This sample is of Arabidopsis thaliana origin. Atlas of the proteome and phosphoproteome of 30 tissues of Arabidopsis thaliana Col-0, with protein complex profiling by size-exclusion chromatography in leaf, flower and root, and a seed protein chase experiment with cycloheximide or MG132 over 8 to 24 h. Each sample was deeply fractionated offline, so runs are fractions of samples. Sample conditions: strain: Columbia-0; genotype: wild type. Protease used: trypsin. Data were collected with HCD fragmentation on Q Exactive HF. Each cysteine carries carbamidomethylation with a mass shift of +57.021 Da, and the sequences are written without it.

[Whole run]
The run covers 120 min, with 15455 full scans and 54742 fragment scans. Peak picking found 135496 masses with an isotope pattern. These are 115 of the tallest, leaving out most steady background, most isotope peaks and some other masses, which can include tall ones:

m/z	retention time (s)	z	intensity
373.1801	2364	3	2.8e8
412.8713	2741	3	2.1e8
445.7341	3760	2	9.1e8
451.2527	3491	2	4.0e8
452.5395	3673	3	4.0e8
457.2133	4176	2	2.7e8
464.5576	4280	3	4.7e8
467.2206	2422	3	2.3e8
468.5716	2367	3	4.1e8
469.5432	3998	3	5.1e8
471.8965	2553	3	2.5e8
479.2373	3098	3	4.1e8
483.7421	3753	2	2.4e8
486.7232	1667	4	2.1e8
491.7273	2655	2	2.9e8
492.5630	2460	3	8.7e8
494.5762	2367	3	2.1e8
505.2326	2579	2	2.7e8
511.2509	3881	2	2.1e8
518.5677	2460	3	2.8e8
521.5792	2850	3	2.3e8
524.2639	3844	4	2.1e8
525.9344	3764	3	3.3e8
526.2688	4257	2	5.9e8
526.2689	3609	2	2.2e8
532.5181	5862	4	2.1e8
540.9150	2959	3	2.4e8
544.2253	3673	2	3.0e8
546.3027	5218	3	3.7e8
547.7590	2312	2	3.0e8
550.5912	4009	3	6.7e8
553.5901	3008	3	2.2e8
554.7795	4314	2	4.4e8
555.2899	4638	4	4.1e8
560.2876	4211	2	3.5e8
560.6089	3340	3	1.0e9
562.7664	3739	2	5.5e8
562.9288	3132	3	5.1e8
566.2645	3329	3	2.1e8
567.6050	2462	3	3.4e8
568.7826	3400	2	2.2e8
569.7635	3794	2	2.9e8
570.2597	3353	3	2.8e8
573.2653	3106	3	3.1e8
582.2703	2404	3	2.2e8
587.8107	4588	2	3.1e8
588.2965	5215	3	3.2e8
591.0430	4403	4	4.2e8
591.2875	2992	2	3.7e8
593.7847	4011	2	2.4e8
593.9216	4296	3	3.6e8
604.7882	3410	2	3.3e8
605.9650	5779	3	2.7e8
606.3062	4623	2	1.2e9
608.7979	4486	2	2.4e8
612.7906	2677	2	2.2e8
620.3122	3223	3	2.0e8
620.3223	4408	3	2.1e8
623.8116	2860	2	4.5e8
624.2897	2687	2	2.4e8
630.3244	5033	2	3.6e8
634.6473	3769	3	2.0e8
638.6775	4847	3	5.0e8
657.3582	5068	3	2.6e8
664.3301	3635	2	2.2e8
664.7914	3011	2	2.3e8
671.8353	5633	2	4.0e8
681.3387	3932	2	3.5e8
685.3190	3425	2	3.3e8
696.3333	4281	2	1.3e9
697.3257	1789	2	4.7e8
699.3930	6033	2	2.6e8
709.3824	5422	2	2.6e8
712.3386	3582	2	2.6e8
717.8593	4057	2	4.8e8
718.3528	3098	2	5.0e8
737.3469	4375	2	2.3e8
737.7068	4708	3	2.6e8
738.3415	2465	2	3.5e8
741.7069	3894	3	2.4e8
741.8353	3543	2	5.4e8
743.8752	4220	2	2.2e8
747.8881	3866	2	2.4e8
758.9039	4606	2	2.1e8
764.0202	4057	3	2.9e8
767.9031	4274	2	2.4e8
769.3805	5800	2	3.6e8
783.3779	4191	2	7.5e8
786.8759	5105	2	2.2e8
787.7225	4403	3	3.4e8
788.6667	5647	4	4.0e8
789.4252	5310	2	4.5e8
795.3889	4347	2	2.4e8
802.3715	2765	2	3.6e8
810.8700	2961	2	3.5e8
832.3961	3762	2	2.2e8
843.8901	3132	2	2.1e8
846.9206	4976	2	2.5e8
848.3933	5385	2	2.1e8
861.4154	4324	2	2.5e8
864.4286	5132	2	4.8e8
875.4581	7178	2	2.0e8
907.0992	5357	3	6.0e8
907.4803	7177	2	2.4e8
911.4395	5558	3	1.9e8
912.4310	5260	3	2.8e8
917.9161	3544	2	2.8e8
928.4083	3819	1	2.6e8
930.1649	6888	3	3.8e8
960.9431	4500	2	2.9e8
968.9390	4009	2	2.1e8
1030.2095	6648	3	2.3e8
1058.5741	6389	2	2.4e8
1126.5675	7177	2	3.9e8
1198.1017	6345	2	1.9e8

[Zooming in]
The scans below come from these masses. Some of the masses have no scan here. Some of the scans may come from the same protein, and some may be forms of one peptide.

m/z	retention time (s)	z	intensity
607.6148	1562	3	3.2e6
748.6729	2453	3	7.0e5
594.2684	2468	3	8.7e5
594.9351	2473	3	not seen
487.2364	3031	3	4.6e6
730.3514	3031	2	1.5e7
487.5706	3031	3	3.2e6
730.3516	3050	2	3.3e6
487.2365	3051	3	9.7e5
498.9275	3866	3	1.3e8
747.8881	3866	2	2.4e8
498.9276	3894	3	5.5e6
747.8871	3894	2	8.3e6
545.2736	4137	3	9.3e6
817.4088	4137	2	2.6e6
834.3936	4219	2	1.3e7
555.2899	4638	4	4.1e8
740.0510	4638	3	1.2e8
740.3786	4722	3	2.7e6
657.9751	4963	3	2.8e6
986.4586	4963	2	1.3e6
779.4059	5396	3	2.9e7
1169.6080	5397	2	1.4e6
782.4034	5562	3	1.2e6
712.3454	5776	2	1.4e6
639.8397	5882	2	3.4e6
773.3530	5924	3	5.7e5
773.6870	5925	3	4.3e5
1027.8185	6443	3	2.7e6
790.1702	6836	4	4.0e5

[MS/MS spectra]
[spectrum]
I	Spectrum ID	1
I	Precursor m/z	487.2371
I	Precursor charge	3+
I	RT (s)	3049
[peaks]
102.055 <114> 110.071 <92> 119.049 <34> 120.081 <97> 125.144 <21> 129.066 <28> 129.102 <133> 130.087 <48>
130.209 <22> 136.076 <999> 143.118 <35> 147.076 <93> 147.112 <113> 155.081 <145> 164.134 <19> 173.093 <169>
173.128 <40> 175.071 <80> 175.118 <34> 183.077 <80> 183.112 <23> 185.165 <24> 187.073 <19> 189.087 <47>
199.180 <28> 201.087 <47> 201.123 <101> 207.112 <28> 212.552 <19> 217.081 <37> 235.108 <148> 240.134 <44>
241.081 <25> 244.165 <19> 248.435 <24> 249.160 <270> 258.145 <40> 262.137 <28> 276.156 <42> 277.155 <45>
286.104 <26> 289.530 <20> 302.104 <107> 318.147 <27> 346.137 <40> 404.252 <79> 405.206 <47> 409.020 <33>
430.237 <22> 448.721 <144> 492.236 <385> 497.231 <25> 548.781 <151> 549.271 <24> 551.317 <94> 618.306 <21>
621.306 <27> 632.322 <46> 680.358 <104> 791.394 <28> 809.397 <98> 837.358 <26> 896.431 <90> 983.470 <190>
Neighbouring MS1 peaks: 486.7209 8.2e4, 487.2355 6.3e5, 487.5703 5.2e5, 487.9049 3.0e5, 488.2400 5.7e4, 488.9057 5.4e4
Putative IDs:
1) EAYLSSEEFKEK, firm, 99%
Protein: Villin-4 (VLN4, O65570)
Peak identities:
136.076,imm Y
492.236,y8^2
249.160,YL-28 internal
983.470,y8
173.093,a2
548.781,y9^2
235.108,AY internal
448.721,y7^2
129.102,y1-18
102.055,a1
147.112,y1
680.358,y5
201.123,LS internal
809.397,y6
120.081,imm F
551.317,y4
147.076,SS-28 internal
896.431,y7
175.071,SS internal
183.077,b2-18
404.252,y3
130.087,y1-17
189.087,SE-28 internal
201.087,b2
405.206,y6^2
277.155,YL internal
276.156,y2
258.145,y2-18
173.128,LS-28 internal
346.137,b3-18
217.081,SE internal
791.394,y6-18
207.112,AY-28 internal
621.306,y10-18^2
183.112,LS-18 internal

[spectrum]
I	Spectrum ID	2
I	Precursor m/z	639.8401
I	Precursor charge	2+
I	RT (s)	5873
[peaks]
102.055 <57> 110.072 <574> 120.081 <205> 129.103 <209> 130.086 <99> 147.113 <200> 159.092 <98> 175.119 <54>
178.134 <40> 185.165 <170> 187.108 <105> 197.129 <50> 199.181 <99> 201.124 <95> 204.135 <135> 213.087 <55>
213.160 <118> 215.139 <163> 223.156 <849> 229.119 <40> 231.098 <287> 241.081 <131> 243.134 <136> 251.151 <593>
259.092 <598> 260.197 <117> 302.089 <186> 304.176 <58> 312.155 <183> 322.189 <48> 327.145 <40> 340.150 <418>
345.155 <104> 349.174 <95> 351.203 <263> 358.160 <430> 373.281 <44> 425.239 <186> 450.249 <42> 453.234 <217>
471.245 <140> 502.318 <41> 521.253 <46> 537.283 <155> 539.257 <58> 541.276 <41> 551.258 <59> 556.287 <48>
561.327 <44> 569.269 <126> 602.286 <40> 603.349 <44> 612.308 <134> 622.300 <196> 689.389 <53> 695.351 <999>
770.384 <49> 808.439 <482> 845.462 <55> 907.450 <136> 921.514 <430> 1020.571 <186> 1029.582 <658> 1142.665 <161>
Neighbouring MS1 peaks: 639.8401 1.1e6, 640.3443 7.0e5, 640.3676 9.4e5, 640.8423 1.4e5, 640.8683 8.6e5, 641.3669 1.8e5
Putative IDs:
1) EEVLIGTWFGK, firm, 99%
Protein: Villin-4 (VLN4, O65570)
Peak identities:
695.351,y6
259.092,b2
808.439,y7
358.160,b3
921.514,y8
340.150,b3-18
231.098,a2
351.203,y3
453.234,b4-18
129.103,y1-18
120.081,imm F
147.113,y1
185.165,VL-28 internal
537.283,y4
471.245,b4
204.135,y2
241.081,b2-18
213.160,VL internal
187.108,y2-17
345.155,GTW internal
130.086,y1-17
159.092,imm W
201.124,EV-28 internal
102.055,a1
327.145,GTW-18 internal
229.119,EV internal
Another precursor seems to contribute: HIALDLDELLK (2+, m/z 640.37): b2 251.151, y2 260.197, b3 322.189, y3 373.281, y7 845.462, b8 907.450, y9 1029.582, y10 1142.665

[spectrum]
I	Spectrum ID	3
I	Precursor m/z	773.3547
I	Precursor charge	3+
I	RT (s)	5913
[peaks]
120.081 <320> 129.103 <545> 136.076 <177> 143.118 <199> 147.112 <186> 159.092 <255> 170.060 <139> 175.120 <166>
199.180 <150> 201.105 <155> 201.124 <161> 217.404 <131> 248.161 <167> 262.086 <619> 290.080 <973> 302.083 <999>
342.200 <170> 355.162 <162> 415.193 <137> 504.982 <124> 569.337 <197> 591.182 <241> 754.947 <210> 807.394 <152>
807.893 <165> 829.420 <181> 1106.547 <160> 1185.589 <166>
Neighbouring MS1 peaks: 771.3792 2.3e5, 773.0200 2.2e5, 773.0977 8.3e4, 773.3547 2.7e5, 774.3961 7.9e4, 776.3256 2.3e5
Putative IDs:
1) CEWDILSNGGPMQEMAHITK picked at isotope +1, good, 85%
Protein: Homeobox-leucine zipper protein ANTHOCYANINLESS 2 (ANL2, Q0WV12)
Peak identities:
290.080,b2
262.086,a2
129.103,y1-18
159.092,imm W
591.182,b4
569.337,y5
147.112,y1
829.420,y7
342.200,DIL internal
248.161,y2
1185.589,y10
807.893,y15^2 iso1
201.124,LS internal
807.394,y15^2
415.193,WDI internal

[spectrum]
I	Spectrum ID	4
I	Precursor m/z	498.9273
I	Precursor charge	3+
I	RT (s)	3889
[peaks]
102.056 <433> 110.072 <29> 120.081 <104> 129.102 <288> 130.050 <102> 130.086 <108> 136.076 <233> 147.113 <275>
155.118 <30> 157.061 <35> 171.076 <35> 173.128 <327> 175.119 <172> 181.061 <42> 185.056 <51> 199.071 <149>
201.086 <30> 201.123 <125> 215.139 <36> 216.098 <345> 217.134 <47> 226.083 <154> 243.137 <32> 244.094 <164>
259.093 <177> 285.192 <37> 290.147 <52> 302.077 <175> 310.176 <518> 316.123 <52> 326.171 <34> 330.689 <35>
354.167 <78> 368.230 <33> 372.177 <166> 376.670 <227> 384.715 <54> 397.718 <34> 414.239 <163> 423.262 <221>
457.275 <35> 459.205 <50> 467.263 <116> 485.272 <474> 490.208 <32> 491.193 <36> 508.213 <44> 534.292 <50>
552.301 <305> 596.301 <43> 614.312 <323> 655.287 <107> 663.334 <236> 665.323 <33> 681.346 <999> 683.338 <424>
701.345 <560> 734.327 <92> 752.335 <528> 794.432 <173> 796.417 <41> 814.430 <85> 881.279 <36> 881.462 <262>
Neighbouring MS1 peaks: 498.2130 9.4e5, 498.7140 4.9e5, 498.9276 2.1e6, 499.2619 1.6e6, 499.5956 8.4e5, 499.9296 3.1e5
Putative IDs:
1) KGVEAESIEELYK, firm, 99%
Protein: Large ribosomal subunit protein uL18z (RPL5A, Q8LBI1)
Peak identities:
681.346,y5
701.345,b7
310.176,y2
485.272,b5
102.056,imm E
683.338,b7-18
173.128,SI-28 internal
614.312,b6
552.301,y4
129.102,y1-18
147.113,y1
881.462,y7
663.334,y5-18
136.076,imm Y
423.262,y3
259.093,EE internal
794.432,y6
372.177,IEE internal
414.239,b4
201.123,SI internal
467.263,b5-18
130.086,y1-17
814.430,b8
354.167,IEE-18 internal
459.205,ESIE internal
534.292,y4-18
596.301,b6-18
796.417,b8-18
285.192,b3
457.275,a5
397.718,y6^2
243.137,b5^2
201.086,EA internal

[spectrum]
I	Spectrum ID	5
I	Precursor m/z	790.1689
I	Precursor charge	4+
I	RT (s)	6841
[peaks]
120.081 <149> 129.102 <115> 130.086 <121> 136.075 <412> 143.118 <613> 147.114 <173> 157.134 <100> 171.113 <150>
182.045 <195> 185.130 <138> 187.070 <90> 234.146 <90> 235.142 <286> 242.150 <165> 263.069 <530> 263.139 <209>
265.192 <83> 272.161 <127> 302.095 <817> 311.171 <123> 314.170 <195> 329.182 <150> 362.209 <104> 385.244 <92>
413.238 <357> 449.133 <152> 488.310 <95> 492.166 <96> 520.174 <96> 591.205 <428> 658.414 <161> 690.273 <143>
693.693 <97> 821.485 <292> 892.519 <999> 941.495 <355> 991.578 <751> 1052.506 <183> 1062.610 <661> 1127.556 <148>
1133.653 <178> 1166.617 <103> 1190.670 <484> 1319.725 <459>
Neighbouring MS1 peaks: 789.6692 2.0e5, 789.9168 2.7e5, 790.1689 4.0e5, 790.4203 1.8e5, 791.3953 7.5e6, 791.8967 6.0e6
Putative IDs:
1) AVSAIVYVVDAADPDNLSVSKSELHDLLSK picked at isotope +2, tentative, 60%
Protein: ADP-ribosylation factor-like protein 8a (ARL8A, Q8VY57), if the peptide is right
Peak identities:
143.118,a2
136.075,imm Y
413.238,y7^2
941.495,y17^2
314.170,VVD internal
147.114,y1
329.182,b4
171.113,b2
1127.556,y21^2
272.161,SAI internal
311.171,b4-18
130.086,y1-17
129.102,y1-18
362.209,VYV internal
234.146,y2

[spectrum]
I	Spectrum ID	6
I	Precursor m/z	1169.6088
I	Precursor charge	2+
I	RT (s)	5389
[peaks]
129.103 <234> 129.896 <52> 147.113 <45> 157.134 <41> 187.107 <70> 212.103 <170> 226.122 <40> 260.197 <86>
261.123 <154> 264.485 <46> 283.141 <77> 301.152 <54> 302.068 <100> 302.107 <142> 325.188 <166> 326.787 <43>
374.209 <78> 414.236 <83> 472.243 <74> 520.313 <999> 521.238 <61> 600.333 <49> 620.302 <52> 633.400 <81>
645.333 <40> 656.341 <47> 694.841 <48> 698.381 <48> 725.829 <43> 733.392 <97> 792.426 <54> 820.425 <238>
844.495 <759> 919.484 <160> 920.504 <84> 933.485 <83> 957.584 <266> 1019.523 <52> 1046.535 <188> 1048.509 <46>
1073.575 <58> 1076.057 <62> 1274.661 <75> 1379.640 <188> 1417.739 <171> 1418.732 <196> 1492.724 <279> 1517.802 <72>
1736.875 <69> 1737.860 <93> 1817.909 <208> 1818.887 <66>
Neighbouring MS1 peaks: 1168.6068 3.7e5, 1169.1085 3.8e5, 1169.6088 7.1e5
Putative IDs:
1) SVIGDKGYVSEEDIPNLPYLK picked at isotope +2, firm, 99%
Protein: Cytochrome P450 83B1 (CYP83B1, O65782)
Peak identities:
520.313,y4
844.495,y7
1492.724,b14
957.584,y8
820.425,b8
129.103,y1-18
1418.732,y12 iso1
1379.640,b13
1417.739,y12
212.103,PN internal
325.188,IPN internal
919.484,b9
261.123,PY internal
260.197,y2
414.236,IGDK internal
633.400,y5
374.209,LPY internal
472.243,b5
187.107,b2
1736.875,y15
301.152,GDK internal
792.426,a8
600.333,b6
147.113,y1

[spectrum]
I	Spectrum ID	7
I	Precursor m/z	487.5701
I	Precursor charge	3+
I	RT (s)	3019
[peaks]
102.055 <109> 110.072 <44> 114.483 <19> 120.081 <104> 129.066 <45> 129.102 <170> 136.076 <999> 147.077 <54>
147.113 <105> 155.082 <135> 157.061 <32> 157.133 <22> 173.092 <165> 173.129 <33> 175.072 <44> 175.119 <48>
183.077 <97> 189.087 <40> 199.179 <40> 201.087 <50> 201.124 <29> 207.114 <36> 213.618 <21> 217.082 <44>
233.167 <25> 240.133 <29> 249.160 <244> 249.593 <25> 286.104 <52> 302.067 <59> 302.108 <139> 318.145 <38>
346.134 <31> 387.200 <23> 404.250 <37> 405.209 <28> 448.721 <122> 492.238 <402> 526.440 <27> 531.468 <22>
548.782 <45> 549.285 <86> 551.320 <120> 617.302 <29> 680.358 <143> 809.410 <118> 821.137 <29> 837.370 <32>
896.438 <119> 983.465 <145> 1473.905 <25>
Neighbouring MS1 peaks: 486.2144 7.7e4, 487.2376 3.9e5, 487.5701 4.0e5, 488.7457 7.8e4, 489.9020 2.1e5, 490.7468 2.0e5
Putative IDs:
1) EAYLSSEEFKEK picked at isotope +1, firm, 99%
Protein: Villin-4 (VLN4, O65570)
Peak identities:
136.076,imm Y
492.238,y8^2
129.102,y1-18
173.092,a2
983.465,y8
680.358,y5
448.721,y7^2
551.320,y4
896.438,y7
809.410,y6
102.055,a1
147.113,y1
120.081,imm F
183.077,b2-18
549.285,y9^2 iso1
147.077,SS-28 internal
201.087,b2
548.782,y9^2
217.082,SE internal
175.072,SS internal
189.087,SE-28 internal
404.250,y3
173.129,LS-28 internal
157.061,SS-18 internal
346.134,b3-18
201.124,LS internal
405.209,y6^2

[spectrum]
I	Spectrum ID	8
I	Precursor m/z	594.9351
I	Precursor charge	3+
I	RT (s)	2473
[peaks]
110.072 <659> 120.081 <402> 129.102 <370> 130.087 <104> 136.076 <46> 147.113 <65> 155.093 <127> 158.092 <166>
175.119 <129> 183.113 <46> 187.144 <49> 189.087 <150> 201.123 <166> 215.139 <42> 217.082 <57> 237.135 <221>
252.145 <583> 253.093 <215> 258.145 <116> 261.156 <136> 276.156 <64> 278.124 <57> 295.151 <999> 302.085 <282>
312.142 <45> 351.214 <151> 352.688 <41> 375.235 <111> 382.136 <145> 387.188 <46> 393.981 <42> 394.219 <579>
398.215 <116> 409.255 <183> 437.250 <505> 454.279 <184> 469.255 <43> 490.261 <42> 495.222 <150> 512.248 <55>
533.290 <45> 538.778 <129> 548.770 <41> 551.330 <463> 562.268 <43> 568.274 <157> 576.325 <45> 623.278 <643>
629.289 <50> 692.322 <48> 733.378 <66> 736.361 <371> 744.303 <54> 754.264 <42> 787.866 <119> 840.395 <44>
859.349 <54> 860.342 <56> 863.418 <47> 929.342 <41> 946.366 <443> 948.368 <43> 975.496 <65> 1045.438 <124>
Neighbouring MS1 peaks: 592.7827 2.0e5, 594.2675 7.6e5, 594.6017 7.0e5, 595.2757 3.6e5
Putative IDs:
1) DHELQIVSDDCAHNK picked at isotope +2, firm, 99%
Protein: Beta-1,3-galactosyltransferase 7 (B3GALT7, Q6NQB7)
Peak identities:
110.072,imm H
623.278,b5
946.366,y8
736.361,b6
129.102,y1-18
253.093,b2
495.222,b4
382.136,b3
261.156,y2
1045.438,y9
398.215,y3
130.087,y1-17
147.113,y1
744.303,y6
629.289,y5
312.142,b5^2
469.255,y4
929.342,y8-17

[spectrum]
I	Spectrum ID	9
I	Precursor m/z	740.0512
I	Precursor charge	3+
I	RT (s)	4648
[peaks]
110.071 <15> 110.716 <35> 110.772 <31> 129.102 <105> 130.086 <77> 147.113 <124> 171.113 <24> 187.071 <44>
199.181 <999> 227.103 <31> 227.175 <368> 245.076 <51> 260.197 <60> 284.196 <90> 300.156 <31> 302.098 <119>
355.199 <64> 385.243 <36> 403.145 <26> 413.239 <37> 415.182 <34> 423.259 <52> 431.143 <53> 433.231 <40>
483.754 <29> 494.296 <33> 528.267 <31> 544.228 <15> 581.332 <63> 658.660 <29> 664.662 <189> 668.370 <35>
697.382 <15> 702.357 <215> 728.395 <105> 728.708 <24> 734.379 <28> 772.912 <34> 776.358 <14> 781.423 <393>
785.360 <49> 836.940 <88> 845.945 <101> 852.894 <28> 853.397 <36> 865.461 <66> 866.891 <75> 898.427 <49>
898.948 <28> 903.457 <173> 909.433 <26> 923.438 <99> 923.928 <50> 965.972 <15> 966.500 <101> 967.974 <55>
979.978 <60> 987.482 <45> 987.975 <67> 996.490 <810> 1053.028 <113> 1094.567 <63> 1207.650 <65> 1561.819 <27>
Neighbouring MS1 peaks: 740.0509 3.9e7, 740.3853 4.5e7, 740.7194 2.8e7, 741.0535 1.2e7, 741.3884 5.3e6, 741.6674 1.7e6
Putative IDs:
1) LLGEDEPEKLQTHFSAYIK, firm, 99%
Protein: Large ribosomal subunit protein uL18z (RPL5A, Q8LBI1) (or a close relative)
Peak identities:
199.181,a2
996.490,y17^2
781.423,y13^2
227.175,b2
702.357,y18^3
664.662,y17^3
903.457,y15^2
147.113,y1
302.098,GED internal
1053.028,y18^2
728.395,y6
129.102,y1-18
845.945,y14^2
966.500,y8
284.196,b3
836.940,y14-18^2
130.086,y1-17
987.975,y17-17^2
865.461,y7
1207.650,y10
355.199,PEK internal
1094.567,y9
581.332,y5
260.197,y2
979.978,b17^2
967.974,y16^2
431.143,GEDE internal
423.259,y3
245.076,ED internal
987.482,y17-18^2
187.071,GE internal
433.231,y7^2
413.239,b4
385.243,a4
668.370,y11^2
415.182,LGED internal
772.912,y13-17^2
494.296,y4
300.156,LGE internal
227.103,EP internal
528.267,b5
483.754,y8^2
734.379,precursor-17^3
1561.819,y13
171.113,LG internal
110.071,imm H

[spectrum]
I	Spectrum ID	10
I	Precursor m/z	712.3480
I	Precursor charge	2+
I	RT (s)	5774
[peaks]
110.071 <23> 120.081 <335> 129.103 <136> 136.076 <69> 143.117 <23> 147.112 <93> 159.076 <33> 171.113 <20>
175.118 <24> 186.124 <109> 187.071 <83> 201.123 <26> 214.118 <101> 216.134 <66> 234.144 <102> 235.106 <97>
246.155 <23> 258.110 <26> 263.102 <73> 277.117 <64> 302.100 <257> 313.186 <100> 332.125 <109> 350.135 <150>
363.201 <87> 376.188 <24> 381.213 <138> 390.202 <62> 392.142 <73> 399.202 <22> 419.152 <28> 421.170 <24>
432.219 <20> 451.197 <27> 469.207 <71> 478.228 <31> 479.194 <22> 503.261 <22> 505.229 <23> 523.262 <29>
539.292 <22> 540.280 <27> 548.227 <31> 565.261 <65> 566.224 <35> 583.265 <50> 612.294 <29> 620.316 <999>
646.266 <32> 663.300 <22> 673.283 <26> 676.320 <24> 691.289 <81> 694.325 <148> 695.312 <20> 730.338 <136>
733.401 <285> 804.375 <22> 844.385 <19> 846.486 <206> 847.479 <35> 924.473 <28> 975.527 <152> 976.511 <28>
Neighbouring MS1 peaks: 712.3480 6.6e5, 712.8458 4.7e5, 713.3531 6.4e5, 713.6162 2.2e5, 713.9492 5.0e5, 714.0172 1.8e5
Putative IDs:
1) GQ[+0.9840]DFELLPFGSGR, firm, 98%
Protein: Cytochrome P450 83B1 (CYP83B1, O65782)
Peak identities:
620.316,y6
120.081,imm F
733.401,y7
302.100,b3
846.486,y8
975.527,y9
235.106,DF-28 internal
187.071,b2
691.289,b6
392.142,Q[+0.9840]DF internal
263.102,DF internal
277.117,FE internal
390.202,FEL internal
159.076,a2
523.262,y5
673.283,b6-18
376.188,y4
175.118,y1
505.229,DFEL internal
663.300,a6
804.375,b7

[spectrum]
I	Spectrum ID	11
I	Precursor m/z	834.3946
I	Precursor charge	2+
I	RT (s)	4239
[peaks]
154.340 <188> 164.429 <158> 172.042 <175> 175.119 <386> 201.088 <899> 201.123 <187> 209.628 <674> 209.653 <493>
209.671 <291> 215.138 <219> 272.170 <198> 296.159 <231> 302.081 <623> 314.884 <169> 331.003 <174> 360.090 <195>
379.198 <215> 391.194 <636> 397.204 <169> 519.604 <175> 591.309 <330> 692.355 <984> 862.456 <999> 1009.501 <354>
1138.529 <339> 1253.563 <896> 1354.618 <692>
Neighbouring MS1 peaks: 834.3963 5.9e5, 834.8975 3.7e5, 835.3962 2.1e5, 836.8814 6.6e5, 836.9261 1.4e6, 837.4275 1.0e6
Putative IDs:
1) EALTDEM[+15.9949]GLTSLTDR, firm, 99%
Protein: ADP-ribosylation factor-like protein 8a (ARL8A, Q8VY57)
Peak identities:
862.456,y8
692.355,y6
201.088,b2
1253.563,y11
1354.618,y12
391.194,y3
175.119,y1
1009.501,y9
1138.529,y10
591.309,y5
296.159,b3-18
215.138,LT internal
201.123,SL internal
397.204,b4-18

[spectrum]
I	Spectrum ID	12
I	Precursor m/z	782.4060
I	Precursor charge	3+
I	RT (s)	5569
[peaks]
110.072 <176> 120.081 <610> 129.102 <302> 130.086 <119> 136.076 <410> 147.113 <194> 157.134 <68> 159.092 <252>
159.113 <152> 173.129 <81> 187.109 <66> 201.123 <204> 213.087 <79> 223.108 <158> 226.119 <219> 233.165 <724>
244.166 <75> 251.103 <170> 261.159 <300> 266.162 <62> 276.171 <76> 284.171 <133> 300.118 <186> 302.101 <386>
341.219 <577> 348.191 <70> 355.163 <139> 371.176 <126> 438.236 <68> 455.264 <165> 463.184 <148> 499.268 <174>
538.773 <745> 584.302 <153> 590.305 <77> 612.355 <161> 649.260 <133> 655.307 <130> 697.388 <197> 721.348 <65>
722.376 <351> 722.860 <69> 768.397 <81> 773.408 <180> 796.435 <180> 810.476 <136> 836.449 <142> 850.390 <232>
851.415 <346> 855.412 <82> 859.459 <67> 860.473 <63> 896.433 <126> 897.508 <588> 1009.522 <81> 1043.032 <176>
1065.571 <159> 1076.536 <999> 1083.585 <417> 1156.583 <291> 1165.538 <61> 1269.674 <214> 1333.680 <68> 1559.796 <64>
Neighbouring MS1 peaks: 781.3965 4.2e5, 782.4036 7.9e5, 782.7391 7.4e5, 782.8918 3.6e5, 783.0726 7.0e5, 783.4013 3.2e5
Putative IDs:
1) FLSYFKPCIIPQEGGVASGFK, good, 90%
Protein: Villin-4 (VLN4, O65570)
Peak identities:
1076.536,y11
538.773,y11^2
233.165,a2
120.081,imm F
136.076,imm Y
722.376,y8
851.415,y9
129.102,y1-18
261.159,b2
1156.583,b9
226.119,PQ internal
1269.674,b10
201.123,LS internal
147.113,y1
1043.032,y19^2
499.268,KPCI internal
251.103,SY internal
223.108,SY-28 internal
355.163,PQE internal
371.176,PCI internal
130.086,y1-17
768.397,b6-18
173.129,LS-28 internal
276.171,y2-18
348.191,b3
722.860,y14-18^2
438.236,y4
1559.796,y15
Another precursor seems to contribute: ETSYWSLLENPPK (2+, m/z 782.39): y2 244.166, y3 341.219, y4 455.264, y5 584.302, y6 697.388, y7 810.476, y8 897.508, y9 1083.585, y11 1333.680

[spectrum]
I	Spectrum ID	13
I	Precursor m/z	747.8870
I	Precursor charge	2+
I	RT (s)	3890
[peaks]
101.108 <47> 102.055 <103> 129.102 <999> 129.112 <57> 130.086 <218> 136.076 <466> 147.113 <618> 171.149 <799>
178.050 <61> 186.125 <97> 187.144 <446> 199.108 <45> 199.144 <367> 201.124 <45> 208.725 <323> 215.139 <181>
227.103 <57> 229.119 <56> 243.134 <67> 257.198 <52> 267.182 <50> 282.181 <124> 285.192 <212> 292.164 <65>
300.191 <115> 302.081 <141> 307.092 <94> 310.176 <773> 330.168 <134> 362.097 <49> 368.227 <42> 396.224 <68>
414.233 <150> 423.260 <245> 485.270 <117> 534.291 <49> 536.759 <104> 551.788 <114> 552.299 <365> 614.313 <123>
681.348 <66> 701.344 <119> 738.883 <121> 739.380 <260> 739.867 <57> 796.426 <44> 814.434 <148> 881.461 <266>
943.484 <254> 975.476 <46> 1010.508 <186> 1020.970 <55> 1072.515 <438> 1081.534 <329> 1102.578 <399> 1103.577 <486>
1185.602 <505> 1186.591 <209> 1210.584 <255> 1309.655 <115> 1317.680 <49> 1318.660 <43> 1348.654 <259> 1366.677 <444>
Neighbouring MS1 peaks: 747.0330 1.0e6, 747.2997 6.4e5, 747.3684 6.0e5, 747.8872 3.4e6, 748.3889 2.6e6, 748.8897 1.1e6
Same neutral mass as scan 4, at another charge and at about the same time. Recurring here: that scan's b7, b8, y1, y2, y3, y4, y5 and y7.
Putative IDs:
1) KGVEAESIEELYK, firm, 99%
Protein: Large ribosomal subunit protein uL18z (RPL5A, Q8LBI1)
Peak identities:
129.102,y1-18
310.176,y2
147.113,y1
1185.602,b11
136.076,imm Y
1366.677,y12
1072.515,b10
552.299,y4
1081.534,y9
881.461,y7
739.380,precursor-17^2
1348.654,b12
1210.584,y10
943.484,b9
423.260,y3
130.086,y1-17
285.192,b3
1010.508,y8
215.139,IE-28 internal
414.233,b4
814.434,b8
330.168,ESI internal
614.313,b6
738.883,precursor-18^2
701.344,b7
485.270,b5
1309.655,y11
536.759,b10^2
102.055,imm E
186.125,b2
396.224,b4-18
243.134,IE internal
681.348,y5
292.164,y2-18
229.119,VE internal
257.198,a3
267.182,b3-18
534.291,y4-18
101.108,a1
201.124,SI internal
796.426,b8-18

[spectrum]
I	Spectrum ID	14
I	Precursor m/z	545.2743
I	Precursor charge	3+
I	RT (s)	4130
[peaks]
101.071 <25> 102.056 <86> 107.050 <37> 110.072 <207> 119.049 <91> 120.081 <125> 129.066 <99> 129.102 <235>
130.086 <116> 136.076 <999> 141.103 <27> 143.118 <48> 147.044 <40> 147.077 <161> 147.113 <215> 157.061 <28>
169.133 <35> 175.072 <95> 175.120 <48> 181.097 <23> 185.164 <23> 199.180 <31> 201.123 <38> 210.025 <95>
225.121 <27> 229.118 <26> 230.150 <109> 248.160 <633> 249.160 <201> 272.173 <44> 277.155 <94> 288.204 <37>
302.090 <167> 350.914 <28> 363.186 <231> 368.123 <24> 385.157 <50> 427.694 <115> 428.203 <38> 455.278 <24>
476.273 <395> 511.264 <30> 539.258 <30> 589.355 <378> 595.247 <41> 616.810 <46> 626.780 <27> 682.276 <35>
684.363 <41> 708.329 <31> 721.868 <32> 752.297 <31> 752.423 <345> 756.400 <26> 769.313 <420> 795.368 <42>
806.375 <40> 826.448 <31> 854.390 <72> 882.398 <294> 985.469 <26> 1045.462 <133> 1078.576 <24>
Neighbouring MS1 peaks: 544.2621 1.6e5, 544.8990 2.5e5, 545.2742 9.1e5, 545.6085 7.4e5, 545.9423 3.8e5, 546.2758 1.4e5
Putative IDs:
1) SSLNHDDIYILDTK, firm, 99%
Protein: Villin-4 (VLN4, O65570)
Peak identities:
136.076,imm Y
248.160,y2
769.313,b7
476.273,y4
589.355,y5
752.423,y6
882.398,b8
129.102,y1-18
363.186,y3
147.113,y1
110.072,imm H
249.160,IY-28 internal
147.077,a2
1045.462,b9
130.086,y1-17
230.150,y2-18
175.072,b2
277.155,IY internal
385.157,b7^2
616.810,y10^2
201.123,SL internal
721.868,y12-17^2
511.264,a5
539.258,b5
157.061,b2-18
229.118,DI internal
368.123,HDD internal

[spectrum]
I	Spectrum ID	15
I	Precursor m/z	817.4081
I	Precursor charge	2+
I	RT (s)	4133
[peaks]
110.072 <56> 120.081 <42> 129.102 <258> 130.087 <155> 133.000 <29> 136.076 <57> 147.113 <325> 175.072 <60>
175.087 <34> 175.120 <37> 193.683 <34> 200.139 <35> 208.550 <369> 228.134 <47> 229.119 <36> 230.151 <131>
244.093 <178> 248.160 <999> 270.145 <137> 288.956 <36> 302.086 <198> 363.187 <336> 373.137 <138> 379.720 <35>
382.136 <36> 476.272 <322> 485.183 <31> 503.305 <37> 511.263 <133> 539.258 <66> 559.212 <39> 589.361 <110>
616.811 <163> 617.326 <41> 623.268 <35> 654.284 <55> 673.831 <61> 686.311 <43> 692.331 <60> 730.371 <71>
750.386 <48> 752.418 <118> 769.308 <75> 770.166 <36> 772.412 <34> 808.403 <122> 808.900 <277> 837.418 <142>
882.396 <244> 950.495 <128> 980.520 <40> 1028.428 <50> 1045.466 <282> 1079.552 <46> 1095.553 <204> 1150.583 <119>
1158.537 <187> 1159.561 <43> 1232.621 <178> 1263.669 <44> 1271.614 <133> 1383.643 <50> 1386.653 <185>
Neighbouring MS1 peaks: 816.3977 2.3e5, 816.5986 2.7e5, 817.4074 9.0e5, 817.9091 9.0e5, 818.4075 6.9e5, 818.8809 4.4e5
Same neutral mass as scan 14, at another charge and at about the same time. Recurring here: that scan's b9, y1, y2, y3, y4, y5, y6 and y10^2.
Putative IDs:
1) SSLNHDDIYILDTK, firm, 99%
Protein: Villin-4 (VLN4, O65570)
Peak identities:
248.160,y2
363.187,y3
147.113,y1
476.272,y4
1045.466,b9
808.900,precursor-17^2
129.102,y1-18
882.396,b8
1095.553,y9
1158.537,b10
1386.653,b12
1232.621,y10
616.811,y10^2
130.087,y1-17
270.145,b3-18
1271.614,b11
511.263,a5
230.151,y2-18
808.403,precursor-18^2
752.418,y6
589.361,y5
769.308,b7
730.371,y12^2
539.258,b5
673.831,y11^2
175.072,b2
136.076,imm Y
110.072,imm H
654.284,b6
1028.428,b9-17
228.134,LN internal
980.520,y8
229.119,DI internal
200.139,LN-28 internal

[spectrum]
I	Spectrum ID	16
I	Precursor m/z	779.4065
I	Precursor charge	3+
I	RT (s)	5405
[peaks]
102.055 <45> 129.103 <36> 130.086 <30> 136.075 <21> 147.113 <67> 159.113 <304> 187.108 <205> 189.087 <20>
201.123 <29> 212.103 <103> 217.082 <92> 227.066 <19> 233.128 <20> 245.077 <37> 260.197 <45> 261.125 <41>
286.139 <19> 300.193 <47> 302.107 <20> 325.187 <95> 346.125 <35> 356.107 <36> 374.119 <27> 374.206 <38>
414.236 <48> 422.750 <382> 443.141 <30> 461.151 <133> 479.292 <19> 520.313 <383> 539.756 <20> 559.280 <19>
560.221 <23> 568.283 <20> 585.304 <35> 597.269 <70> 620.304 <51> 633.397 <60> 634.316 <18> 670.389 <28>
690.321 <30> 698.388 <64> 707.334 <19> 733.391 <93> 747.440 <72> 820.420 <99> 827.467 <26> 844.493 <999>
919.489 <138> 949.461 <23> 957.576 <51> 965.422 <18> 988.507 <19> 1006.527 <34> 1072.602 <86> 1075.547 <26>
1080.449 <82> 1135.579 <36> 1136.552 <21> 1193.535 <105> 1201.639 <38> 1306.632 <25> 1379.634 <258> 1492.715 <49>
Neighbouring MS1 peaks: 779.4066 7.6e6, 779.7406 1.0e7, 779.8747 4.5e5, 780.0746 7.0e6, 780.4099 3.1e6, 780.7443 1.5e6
Putative IDs:
1) SVIGDKGYVSEEDIPNLPYLK, firm, 99%
Protein: Cytochrome P450 83B1 (CYP83B1, O65782)
Peak identities:
844.493,y7
520.313,y4
422.750,y7^2
159.113,a2
1379.634,b13
187.108,b2
919.489,b9
461.151,SEED internal
212.103,PN internal
820.420,b8
325.187,IPN internal
217.082,SE internal
1072.602,y9
747.440,y6
147.113,y1
698.388,PNLPYL internal
633.397,y5
957.576,y8
1492.715,b14
414.236,y7-17^2
300.193,b3
260.197,y2
102.055,imm E
261.125,PY internal
374.206,LPY internal
1201.639,y10
245.077,ED internal
129.103,y1-18
356.107,EED-18 internal
346.125,SEE internal
585.304,PNLPY internal
1006.527,b10
130.086,y1-17
690.321,b13^2
374.119,EED internal
1075.547,y19^2
827.467,y7-17
136.075,imm Y
233.128,PY-28 internal
189.087,SE-28 internal
568.283,b11^2
227.066,ED-18 internal
559.280,b11-18^2
988.507,b10-18
479.292,y8^2
286.139,IGD internal

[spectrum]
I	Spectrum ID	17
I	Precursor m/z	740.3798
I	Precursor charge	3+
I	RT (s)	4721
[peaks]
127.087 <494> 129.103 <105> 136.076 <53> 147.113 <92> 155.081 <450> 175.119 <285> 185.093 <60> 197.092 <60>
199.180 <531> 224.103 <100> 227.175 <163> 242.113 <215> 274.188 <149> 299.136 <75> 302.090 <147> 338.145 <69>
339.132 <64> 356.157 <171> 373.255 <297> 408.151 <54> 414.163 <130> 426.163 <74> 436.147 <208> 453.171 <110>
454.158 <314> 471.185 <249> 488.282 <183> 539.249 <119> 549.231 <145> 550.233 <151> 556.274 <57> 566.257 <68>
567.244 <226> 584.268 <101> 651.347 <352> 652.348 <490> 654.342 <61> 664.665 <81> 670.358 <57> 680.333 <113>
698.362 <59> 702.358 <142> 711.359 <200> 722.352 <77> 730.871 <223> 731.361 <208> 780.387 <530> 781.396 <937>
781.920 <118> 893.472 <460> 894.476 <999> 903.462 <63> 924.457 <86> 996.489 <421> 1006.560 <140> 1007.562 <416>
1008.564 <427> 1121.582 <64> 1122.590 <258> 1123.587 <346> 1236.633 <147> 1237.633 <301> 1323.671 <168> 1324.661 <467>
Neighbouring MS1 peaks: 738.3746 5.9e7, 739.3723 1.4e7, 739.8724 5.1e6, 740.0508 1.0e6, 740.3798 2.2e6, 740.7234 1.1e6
Putative IDs: no confident match

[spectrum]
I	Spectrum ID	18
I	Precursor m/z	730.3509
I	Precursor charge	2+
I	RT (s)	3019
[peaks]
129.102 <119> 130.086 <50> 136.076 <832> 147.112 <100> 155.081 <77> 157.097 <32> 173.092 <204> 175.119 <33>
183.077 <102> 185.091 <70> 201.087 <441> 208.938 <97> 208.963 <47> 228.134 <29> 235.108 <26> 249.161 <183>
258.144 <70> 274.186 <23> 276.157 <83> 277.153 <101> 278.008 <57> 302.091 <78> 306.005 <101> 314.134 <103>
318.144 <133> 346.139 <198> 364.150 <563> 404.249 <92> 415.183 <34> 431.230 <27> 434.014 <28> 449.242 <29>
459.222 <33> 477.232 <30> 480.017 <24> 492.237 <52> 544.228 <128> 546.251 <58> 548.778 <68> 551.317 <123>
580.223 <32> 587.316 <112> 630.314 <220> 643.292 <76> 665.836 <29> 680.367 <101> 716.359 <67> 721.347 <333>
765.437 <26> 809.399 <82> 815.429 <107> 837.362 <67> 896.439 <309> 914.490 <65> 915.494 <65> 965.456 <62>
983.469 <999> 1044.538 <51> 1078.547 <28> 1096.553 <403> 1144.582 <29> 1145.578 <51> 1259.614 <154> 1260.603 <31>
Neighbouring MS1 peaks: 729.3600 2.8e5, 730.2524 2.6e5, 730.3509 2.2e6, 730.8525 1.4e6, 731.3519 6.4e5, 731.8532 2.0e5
Same neutral mass as scan 1, in a different charge state and at about the same time. Shared peaks include scan 1's y3, y4, y5, y6, y7, y8, y8^2 and y9^2.
Putative IDs:
1) EAYLSSEEFKEK, firm, 99%
Protein: Villin-4 (VLN4, O65570)
Peak identities:
983.469,y8
136.076,imm Y
364.150,b3
201.087,b2
1096.553,y9
721.347,precursor-18^2
896.439,y7
630.314,y10^2
173.092,a2
346.139,b3-18
249.161,YL-28 internal
1259.614,y10
551.317,y4
129.102,y1-18
183.077,b2-18
680.367,y5
277.153,YL internal
147.112,y1
404.249,y3
276.157,y2
809.399,y6
258.144,y2-18
548.778,y9^2
965.456,y8-18
546.251,b5-18
492.237,y8^2
130.086,y1-17
459.222,b4-18
477.232,b4
665.836,y11^2
449.242,a4
1078.547,y9-18
235.108,AY internal

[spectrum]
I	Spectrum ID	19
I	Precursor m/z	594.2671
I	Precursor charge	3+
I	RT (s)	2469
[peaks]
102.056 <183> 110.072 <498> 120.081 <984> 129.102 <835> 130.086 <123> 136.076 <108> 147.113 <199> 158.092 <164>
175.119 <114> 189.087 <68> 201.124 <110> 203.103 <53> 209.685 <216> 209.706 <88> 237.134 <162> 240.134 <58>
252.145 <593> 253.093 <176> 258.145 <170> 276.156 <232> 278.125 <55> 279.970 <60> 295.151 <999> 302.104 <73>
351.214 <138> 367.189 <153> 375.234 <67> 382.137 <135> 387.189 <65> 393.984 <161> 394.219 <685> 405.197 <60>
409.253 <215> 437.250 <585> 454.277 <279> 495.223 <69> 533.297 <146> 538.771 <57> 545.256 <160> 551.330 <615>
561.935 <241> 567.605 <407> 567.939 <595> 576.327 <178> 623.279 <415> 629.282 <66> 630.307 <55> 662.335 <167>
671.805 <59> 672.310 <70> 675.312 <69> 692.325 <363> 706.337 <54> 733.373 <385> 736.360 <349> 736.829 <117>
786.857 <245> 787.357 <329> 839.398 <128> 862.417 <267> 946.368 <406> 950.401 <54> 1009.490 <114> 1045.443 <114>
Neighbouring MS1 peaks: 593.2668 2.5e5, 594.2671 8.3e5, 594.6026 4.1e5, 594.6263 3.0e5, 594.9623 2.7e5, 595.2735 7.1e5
Putative IDs:
1) DHELQIVSDDCAHNK, firm, 99%
Protein: Beta-1,3-galactosyltransferase 7 (B3GALT7, Q6NQB7)
Peak identities:
129.102,y1-18
110.072,imm H
623.279,b5
946.368,y8
736.360,b6
147.113,y1
102.056,imm E
253.093,b2
382.137,b3
130.086,y1-17
1045.443,y9
495.223,b4
629.282,y5

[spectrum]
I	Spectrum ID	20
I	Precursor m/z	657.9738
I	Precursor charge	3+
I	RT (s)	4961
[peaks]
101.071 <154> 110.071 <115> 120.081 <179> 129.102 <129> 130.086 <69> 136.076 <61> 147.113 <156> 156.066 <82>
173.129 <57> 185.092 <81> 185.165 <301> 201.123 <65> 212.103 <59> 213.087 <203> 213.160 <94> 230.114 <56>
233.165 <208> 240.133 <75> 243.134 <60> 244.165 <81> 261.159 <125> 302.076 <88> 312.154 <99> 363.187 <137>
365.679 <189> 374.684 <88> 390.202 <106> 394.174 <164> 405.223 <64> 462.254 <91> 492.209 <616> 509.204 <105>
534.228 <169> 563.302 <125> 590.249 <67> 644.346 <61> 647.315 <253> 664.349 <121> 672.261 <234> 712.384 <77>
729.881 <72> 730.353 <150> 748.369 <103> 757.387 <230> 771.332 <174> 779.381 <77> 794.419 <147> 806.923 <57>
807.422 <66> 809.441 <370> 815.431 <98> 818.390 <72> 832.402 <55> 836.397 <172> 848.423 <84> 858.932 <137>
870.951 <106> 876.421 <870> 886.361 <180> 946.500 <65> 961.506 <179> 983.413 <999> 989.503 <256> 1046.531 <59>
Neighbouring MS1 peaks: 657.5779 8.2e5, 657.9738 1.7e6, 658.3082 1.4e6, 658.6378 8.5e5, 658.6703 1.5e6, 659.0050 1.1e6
Putative IDs:
1) DRFDITQIPDVYDSCK, firm, 99%
Protein: Inositol hexakisphosphate and diphosphoinositol-pentakisphosphate kinase VIP1 (VIP1, F4J8C6)
Peak identities:
983.413,y8
876.421,b7
492.209,y8^2
989.503,b8
647.315,b5
672.261,y5
213.087,PD internal
365.679,b6-18^2
886.361,y7
120.081,imm F
961.506,a8
771.332,y6
534.228,b4
394.174,y3
147.113,y1
101.071,imm Q
730.353,b6-18
129.102,y1-18
509.204,y4
748.369,b6
312.154,PDV internal
374.684,b6^2
848.423,a7
185.092,PD-28 internal
130.086,y1-17
590.249,PDVYD internal
136.076,imm Y
212.103,TQ-18 internal
230.114,TQ internal

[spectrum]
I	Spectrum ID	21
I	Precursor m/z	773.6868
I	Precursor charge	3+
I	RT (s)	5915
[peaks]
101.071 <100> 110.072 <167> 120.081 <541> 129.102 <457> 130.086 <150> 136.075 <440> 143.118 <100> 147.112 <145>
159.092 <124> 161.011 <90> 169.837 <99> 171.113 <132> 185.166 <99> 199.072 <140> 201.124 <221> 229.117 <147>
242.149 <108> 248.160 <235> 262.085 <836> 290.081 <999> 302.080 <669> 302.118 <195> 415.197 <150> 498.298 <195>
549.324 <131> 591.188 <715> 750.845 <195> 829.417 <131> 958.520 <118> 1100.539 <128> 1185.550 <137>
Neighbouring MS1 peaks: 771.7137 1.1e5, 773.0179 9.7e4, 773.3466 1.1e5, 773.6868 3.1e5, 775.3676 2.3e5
Putative IDs:
1) CEWDILSNGGPMQEMAHITK picked at isotope +2, good, 90%
Protein: Homeobox-leucine zipper protein ANTHOCYANINLESS 2 (ANL2, Q0WV12)
Peak identities:
290.081,b2
262.085,a2
591.188,b4
129.102,y1-18
248.160,y2
201.124,LS internal
498.298,y4
750.845,y14^2
110.072,imm H
130.086,y1-17
415.197,WDI internal
229.117,DI internal
147.112,y1
829.417,y7
159.092,imm W
101.071,imm Q

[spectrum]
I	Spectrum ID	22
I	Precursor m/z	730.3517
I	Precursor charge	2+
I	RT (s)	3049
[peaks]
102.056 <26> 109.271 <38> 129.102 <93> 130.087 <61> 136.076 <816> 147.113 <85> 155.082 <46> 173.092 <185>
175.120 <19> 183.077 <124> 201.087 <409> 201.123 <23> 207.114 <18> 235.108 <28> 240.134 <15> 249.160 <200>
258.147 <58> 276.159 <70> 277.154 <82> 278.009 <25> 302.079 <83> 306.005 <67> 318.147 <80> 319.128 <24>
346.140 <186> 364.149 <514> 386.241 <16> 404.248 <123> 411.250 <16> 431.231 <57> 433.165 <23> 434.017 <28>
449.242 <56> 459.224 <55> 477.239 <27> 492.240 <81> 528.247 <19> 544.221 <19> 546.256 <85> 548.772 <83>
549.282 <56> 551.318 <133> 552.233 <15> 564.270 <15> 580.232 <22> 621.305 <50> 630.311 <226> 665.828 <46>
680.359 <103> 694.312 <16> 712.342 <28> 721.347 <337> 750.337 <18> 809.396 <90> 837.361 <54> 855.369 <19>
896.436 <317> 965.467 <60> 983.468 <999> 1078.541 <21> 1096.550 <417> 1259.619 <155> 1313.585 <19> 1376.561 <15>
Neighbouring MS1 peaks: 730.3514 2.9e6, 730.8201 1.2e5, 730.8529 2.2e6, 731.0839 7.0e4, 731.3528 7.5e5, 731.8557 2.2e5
The same neutral mass as scan 1, at another charge and at about the same time. The peaks in common include scan 1's y3, y4, y5, y6, y7, y8, y8^2 and y9^2.
Putative IDs:
1) EAYLSSEEFKEK, firm, 99%
Protein: Villin-4 (VLN4, O65570)
Peak identities:
983.468,y8
136.076,imm Y
364.149,b3
1096.550,y9
201.087,b2
721.347,precursor-18^2
896.436,y7
630.311,y10^2
249.160,YL-28 internal
346.140,b3-18
173.092,a2
1259.619,y10
551.318,y4
183.077,b2-18
404.248,y3
680.359,y5
129.102,y1-18
809.396,y6
546.256,b5-18
147.113,y1
548.772,y9^2
277.154,YL internal
492.240,y8^2
276.159,y2
130.087,y1-17
965.467,y8-18
258.147,y2-18
449.242,a4
459.224,b4-18
621.305,y10-18^2
665.828,y11^2
235.108,AY internal
477.239,b4
102.056,a1
201.123,LS internal
1078.541,y9-18
1313.585,b11
207.114,AY-28 internal
386.241,y3-18
564.270,b5

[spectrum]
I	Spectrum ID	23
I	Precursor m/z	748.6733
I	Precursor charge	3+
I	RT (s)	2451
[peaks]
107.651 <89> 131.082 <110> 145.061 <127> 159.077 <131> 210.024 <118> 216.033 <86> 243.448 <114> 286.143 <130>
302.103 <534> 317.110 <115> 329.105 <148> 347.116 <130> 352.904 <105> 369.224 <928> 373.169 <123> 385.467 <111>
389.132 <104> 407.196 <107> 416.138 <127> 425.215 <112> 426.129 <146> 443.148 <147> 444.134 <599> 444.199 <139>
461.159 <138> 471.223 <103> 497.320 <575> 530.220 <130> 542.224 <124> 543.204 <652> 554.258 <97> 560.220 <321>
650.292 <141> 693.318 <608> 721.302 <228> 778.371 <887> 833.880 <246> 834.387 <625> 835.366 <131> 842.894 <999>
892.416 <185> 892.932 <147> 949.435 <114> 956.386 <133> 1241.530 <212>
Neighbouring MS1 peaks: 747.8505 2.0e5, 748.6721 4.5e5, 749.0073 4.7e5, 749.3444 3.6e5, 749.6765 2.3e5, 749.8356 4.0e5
Putative IDs:
1) SGSDNVEGISGEDQDAADKPPR, good, 90%
Protein: Homeobox-leucine zipper protein ANTHOCYANINLESS 2 (ANL2, Q0WV12)
Peak identities:
842.894,y16^2
369.224,y3
778.371,y15^2
543.204,b6-17
834.387,y16-17^2
693.318,y13^2
444.134,b5-17
497.320,y4
560.220,b6
833.880,y16-18^2
892.416,y17^2
329.105,b4-18
443.148,b5-18
461.159,b5
347.116,b4
145.061,b2
542.224,b6-18
317.110,SDN internal
949.435,y18^2
389.132,SGED internal

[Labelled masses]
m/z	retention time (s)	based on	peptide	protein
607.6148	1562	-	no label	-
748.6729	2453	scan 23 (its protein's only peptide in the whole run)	SGSDNVEGISGEDQDAADKPPR	ANL2 (rests on one peptide)
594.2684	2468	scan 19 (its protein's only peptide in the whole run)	DHELQIVSDDCAHNK	B3GALT7 (rests on one peptide)
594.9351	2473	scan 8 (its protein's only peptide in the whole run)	DHELQIVSDDCAHNK picked at isotope +2	B3GALT7 (rests on one peptide)
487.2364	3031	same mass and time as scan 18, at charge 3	EAYLSSEEFKEK	VLN4
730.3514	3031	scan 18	EAYLSSEEFKEK	VLN4
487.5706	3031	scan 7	EAYLSSEEFKEK picked at isotope +1	VLN4
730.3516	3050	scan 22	EAYLSSEEFKEK	VLN4
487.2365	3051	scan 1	EAYLSSEEFKEK	VLN4
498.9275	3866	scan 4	KGVEAESIEELYK	RPL5A
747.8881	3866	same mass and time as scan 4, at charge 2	KGVEAESIEELYK	RPL5A
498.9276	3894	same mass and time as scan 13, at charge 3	KGVEAESIEELYK	RPL5A
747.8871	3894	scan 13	KGVEAESIEELYK	RPL5A
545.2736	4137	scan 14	SSLNHDDIYILDTK	VLN4
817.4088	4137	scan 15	SSLNHDDIYILDTK	VLN4
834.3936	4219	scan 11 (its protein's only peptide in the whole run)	EALTDEM[+15.9949]GLTSLTDR	ARL8A (rests on one peptide)
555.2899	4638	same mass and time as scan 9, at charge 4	LLGEDEPEKLQTHFSAYIK	RPL5A (or a close relative)
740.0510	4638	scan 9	LLGEDEPEKLQTHFSAYIK	RPL5A (or a close relative)
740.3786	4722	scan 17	no label	-
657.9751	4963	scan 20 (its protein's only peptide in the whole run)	DRFDITQIPDVYDSCK	VIP1 (rests on one peptide)
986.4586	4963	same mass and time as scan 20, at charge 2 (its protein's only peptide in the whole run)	DRFDITQIPDVYDSCK	VIP1 (rests on one peptide)
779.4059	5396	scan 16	SVIGDKGYVSEEDIPNLPYLK	CYP83B1
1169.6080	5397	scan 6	SVIGDKGYVSEEDIPNLPYLK picked at isotope +2	CYP83B1
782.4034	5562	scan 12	FLSYFKPCIIPQEGGVASGFK	VLN4
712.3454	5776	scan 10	GQ[+0.9840]DFELLPFGSGR	CYP83B1
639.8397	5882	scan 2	EEVLIGTWFGK	VLN4
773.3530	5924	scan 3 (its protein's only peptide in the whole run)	CEWDILSNGGPMQEMAHITK picked at isotope +1	ANL2 (rests on one peptide)
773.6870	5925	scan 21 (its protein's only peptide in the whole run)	CEWDILSNGGPMQEMAHITK picked at isotope +2	ANL2 (rests on one peptide)
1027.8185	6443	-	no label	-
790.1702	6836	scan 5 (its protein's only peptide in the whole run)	AVSAIVYVVDAADPDNLSVSKSELHDLLSK picked at isotope +2 (uncertain)	ARL8A, if the peptide is right (rests on one peptide)

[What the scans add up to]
- Scans 1, 2, 7, 12, 14, 15, 18 and 22: 4 peptides of Villin-4 (VLN4, O65570). These scans cover residues 110-130, 160-173, 433-443 and 937-948 of its 974 residues.
- Scans 3, 21 and 23: 2 peptides of Homeobox-leucine zipper protein ANTHOCYANINLESS 2 (ANL2, Q0WV12). These scans cover residues 113-134 and 648-667 of its 802 residues.
- Scans 4, 9 and 13: 2 peptides of Large ribosomal subunit protein uL18z (RPL5A, Q8LBI1). These scans cover residues 209-240 of its 301 residues. 1 of the peptides could also come from a close relative.
- Scans 6, 10 and 16: 2 peptides of Cytochrome P450 83B1 (CYP83B1, O65782). These scans cover residues 331-351 and 426-438 of its 499 residues.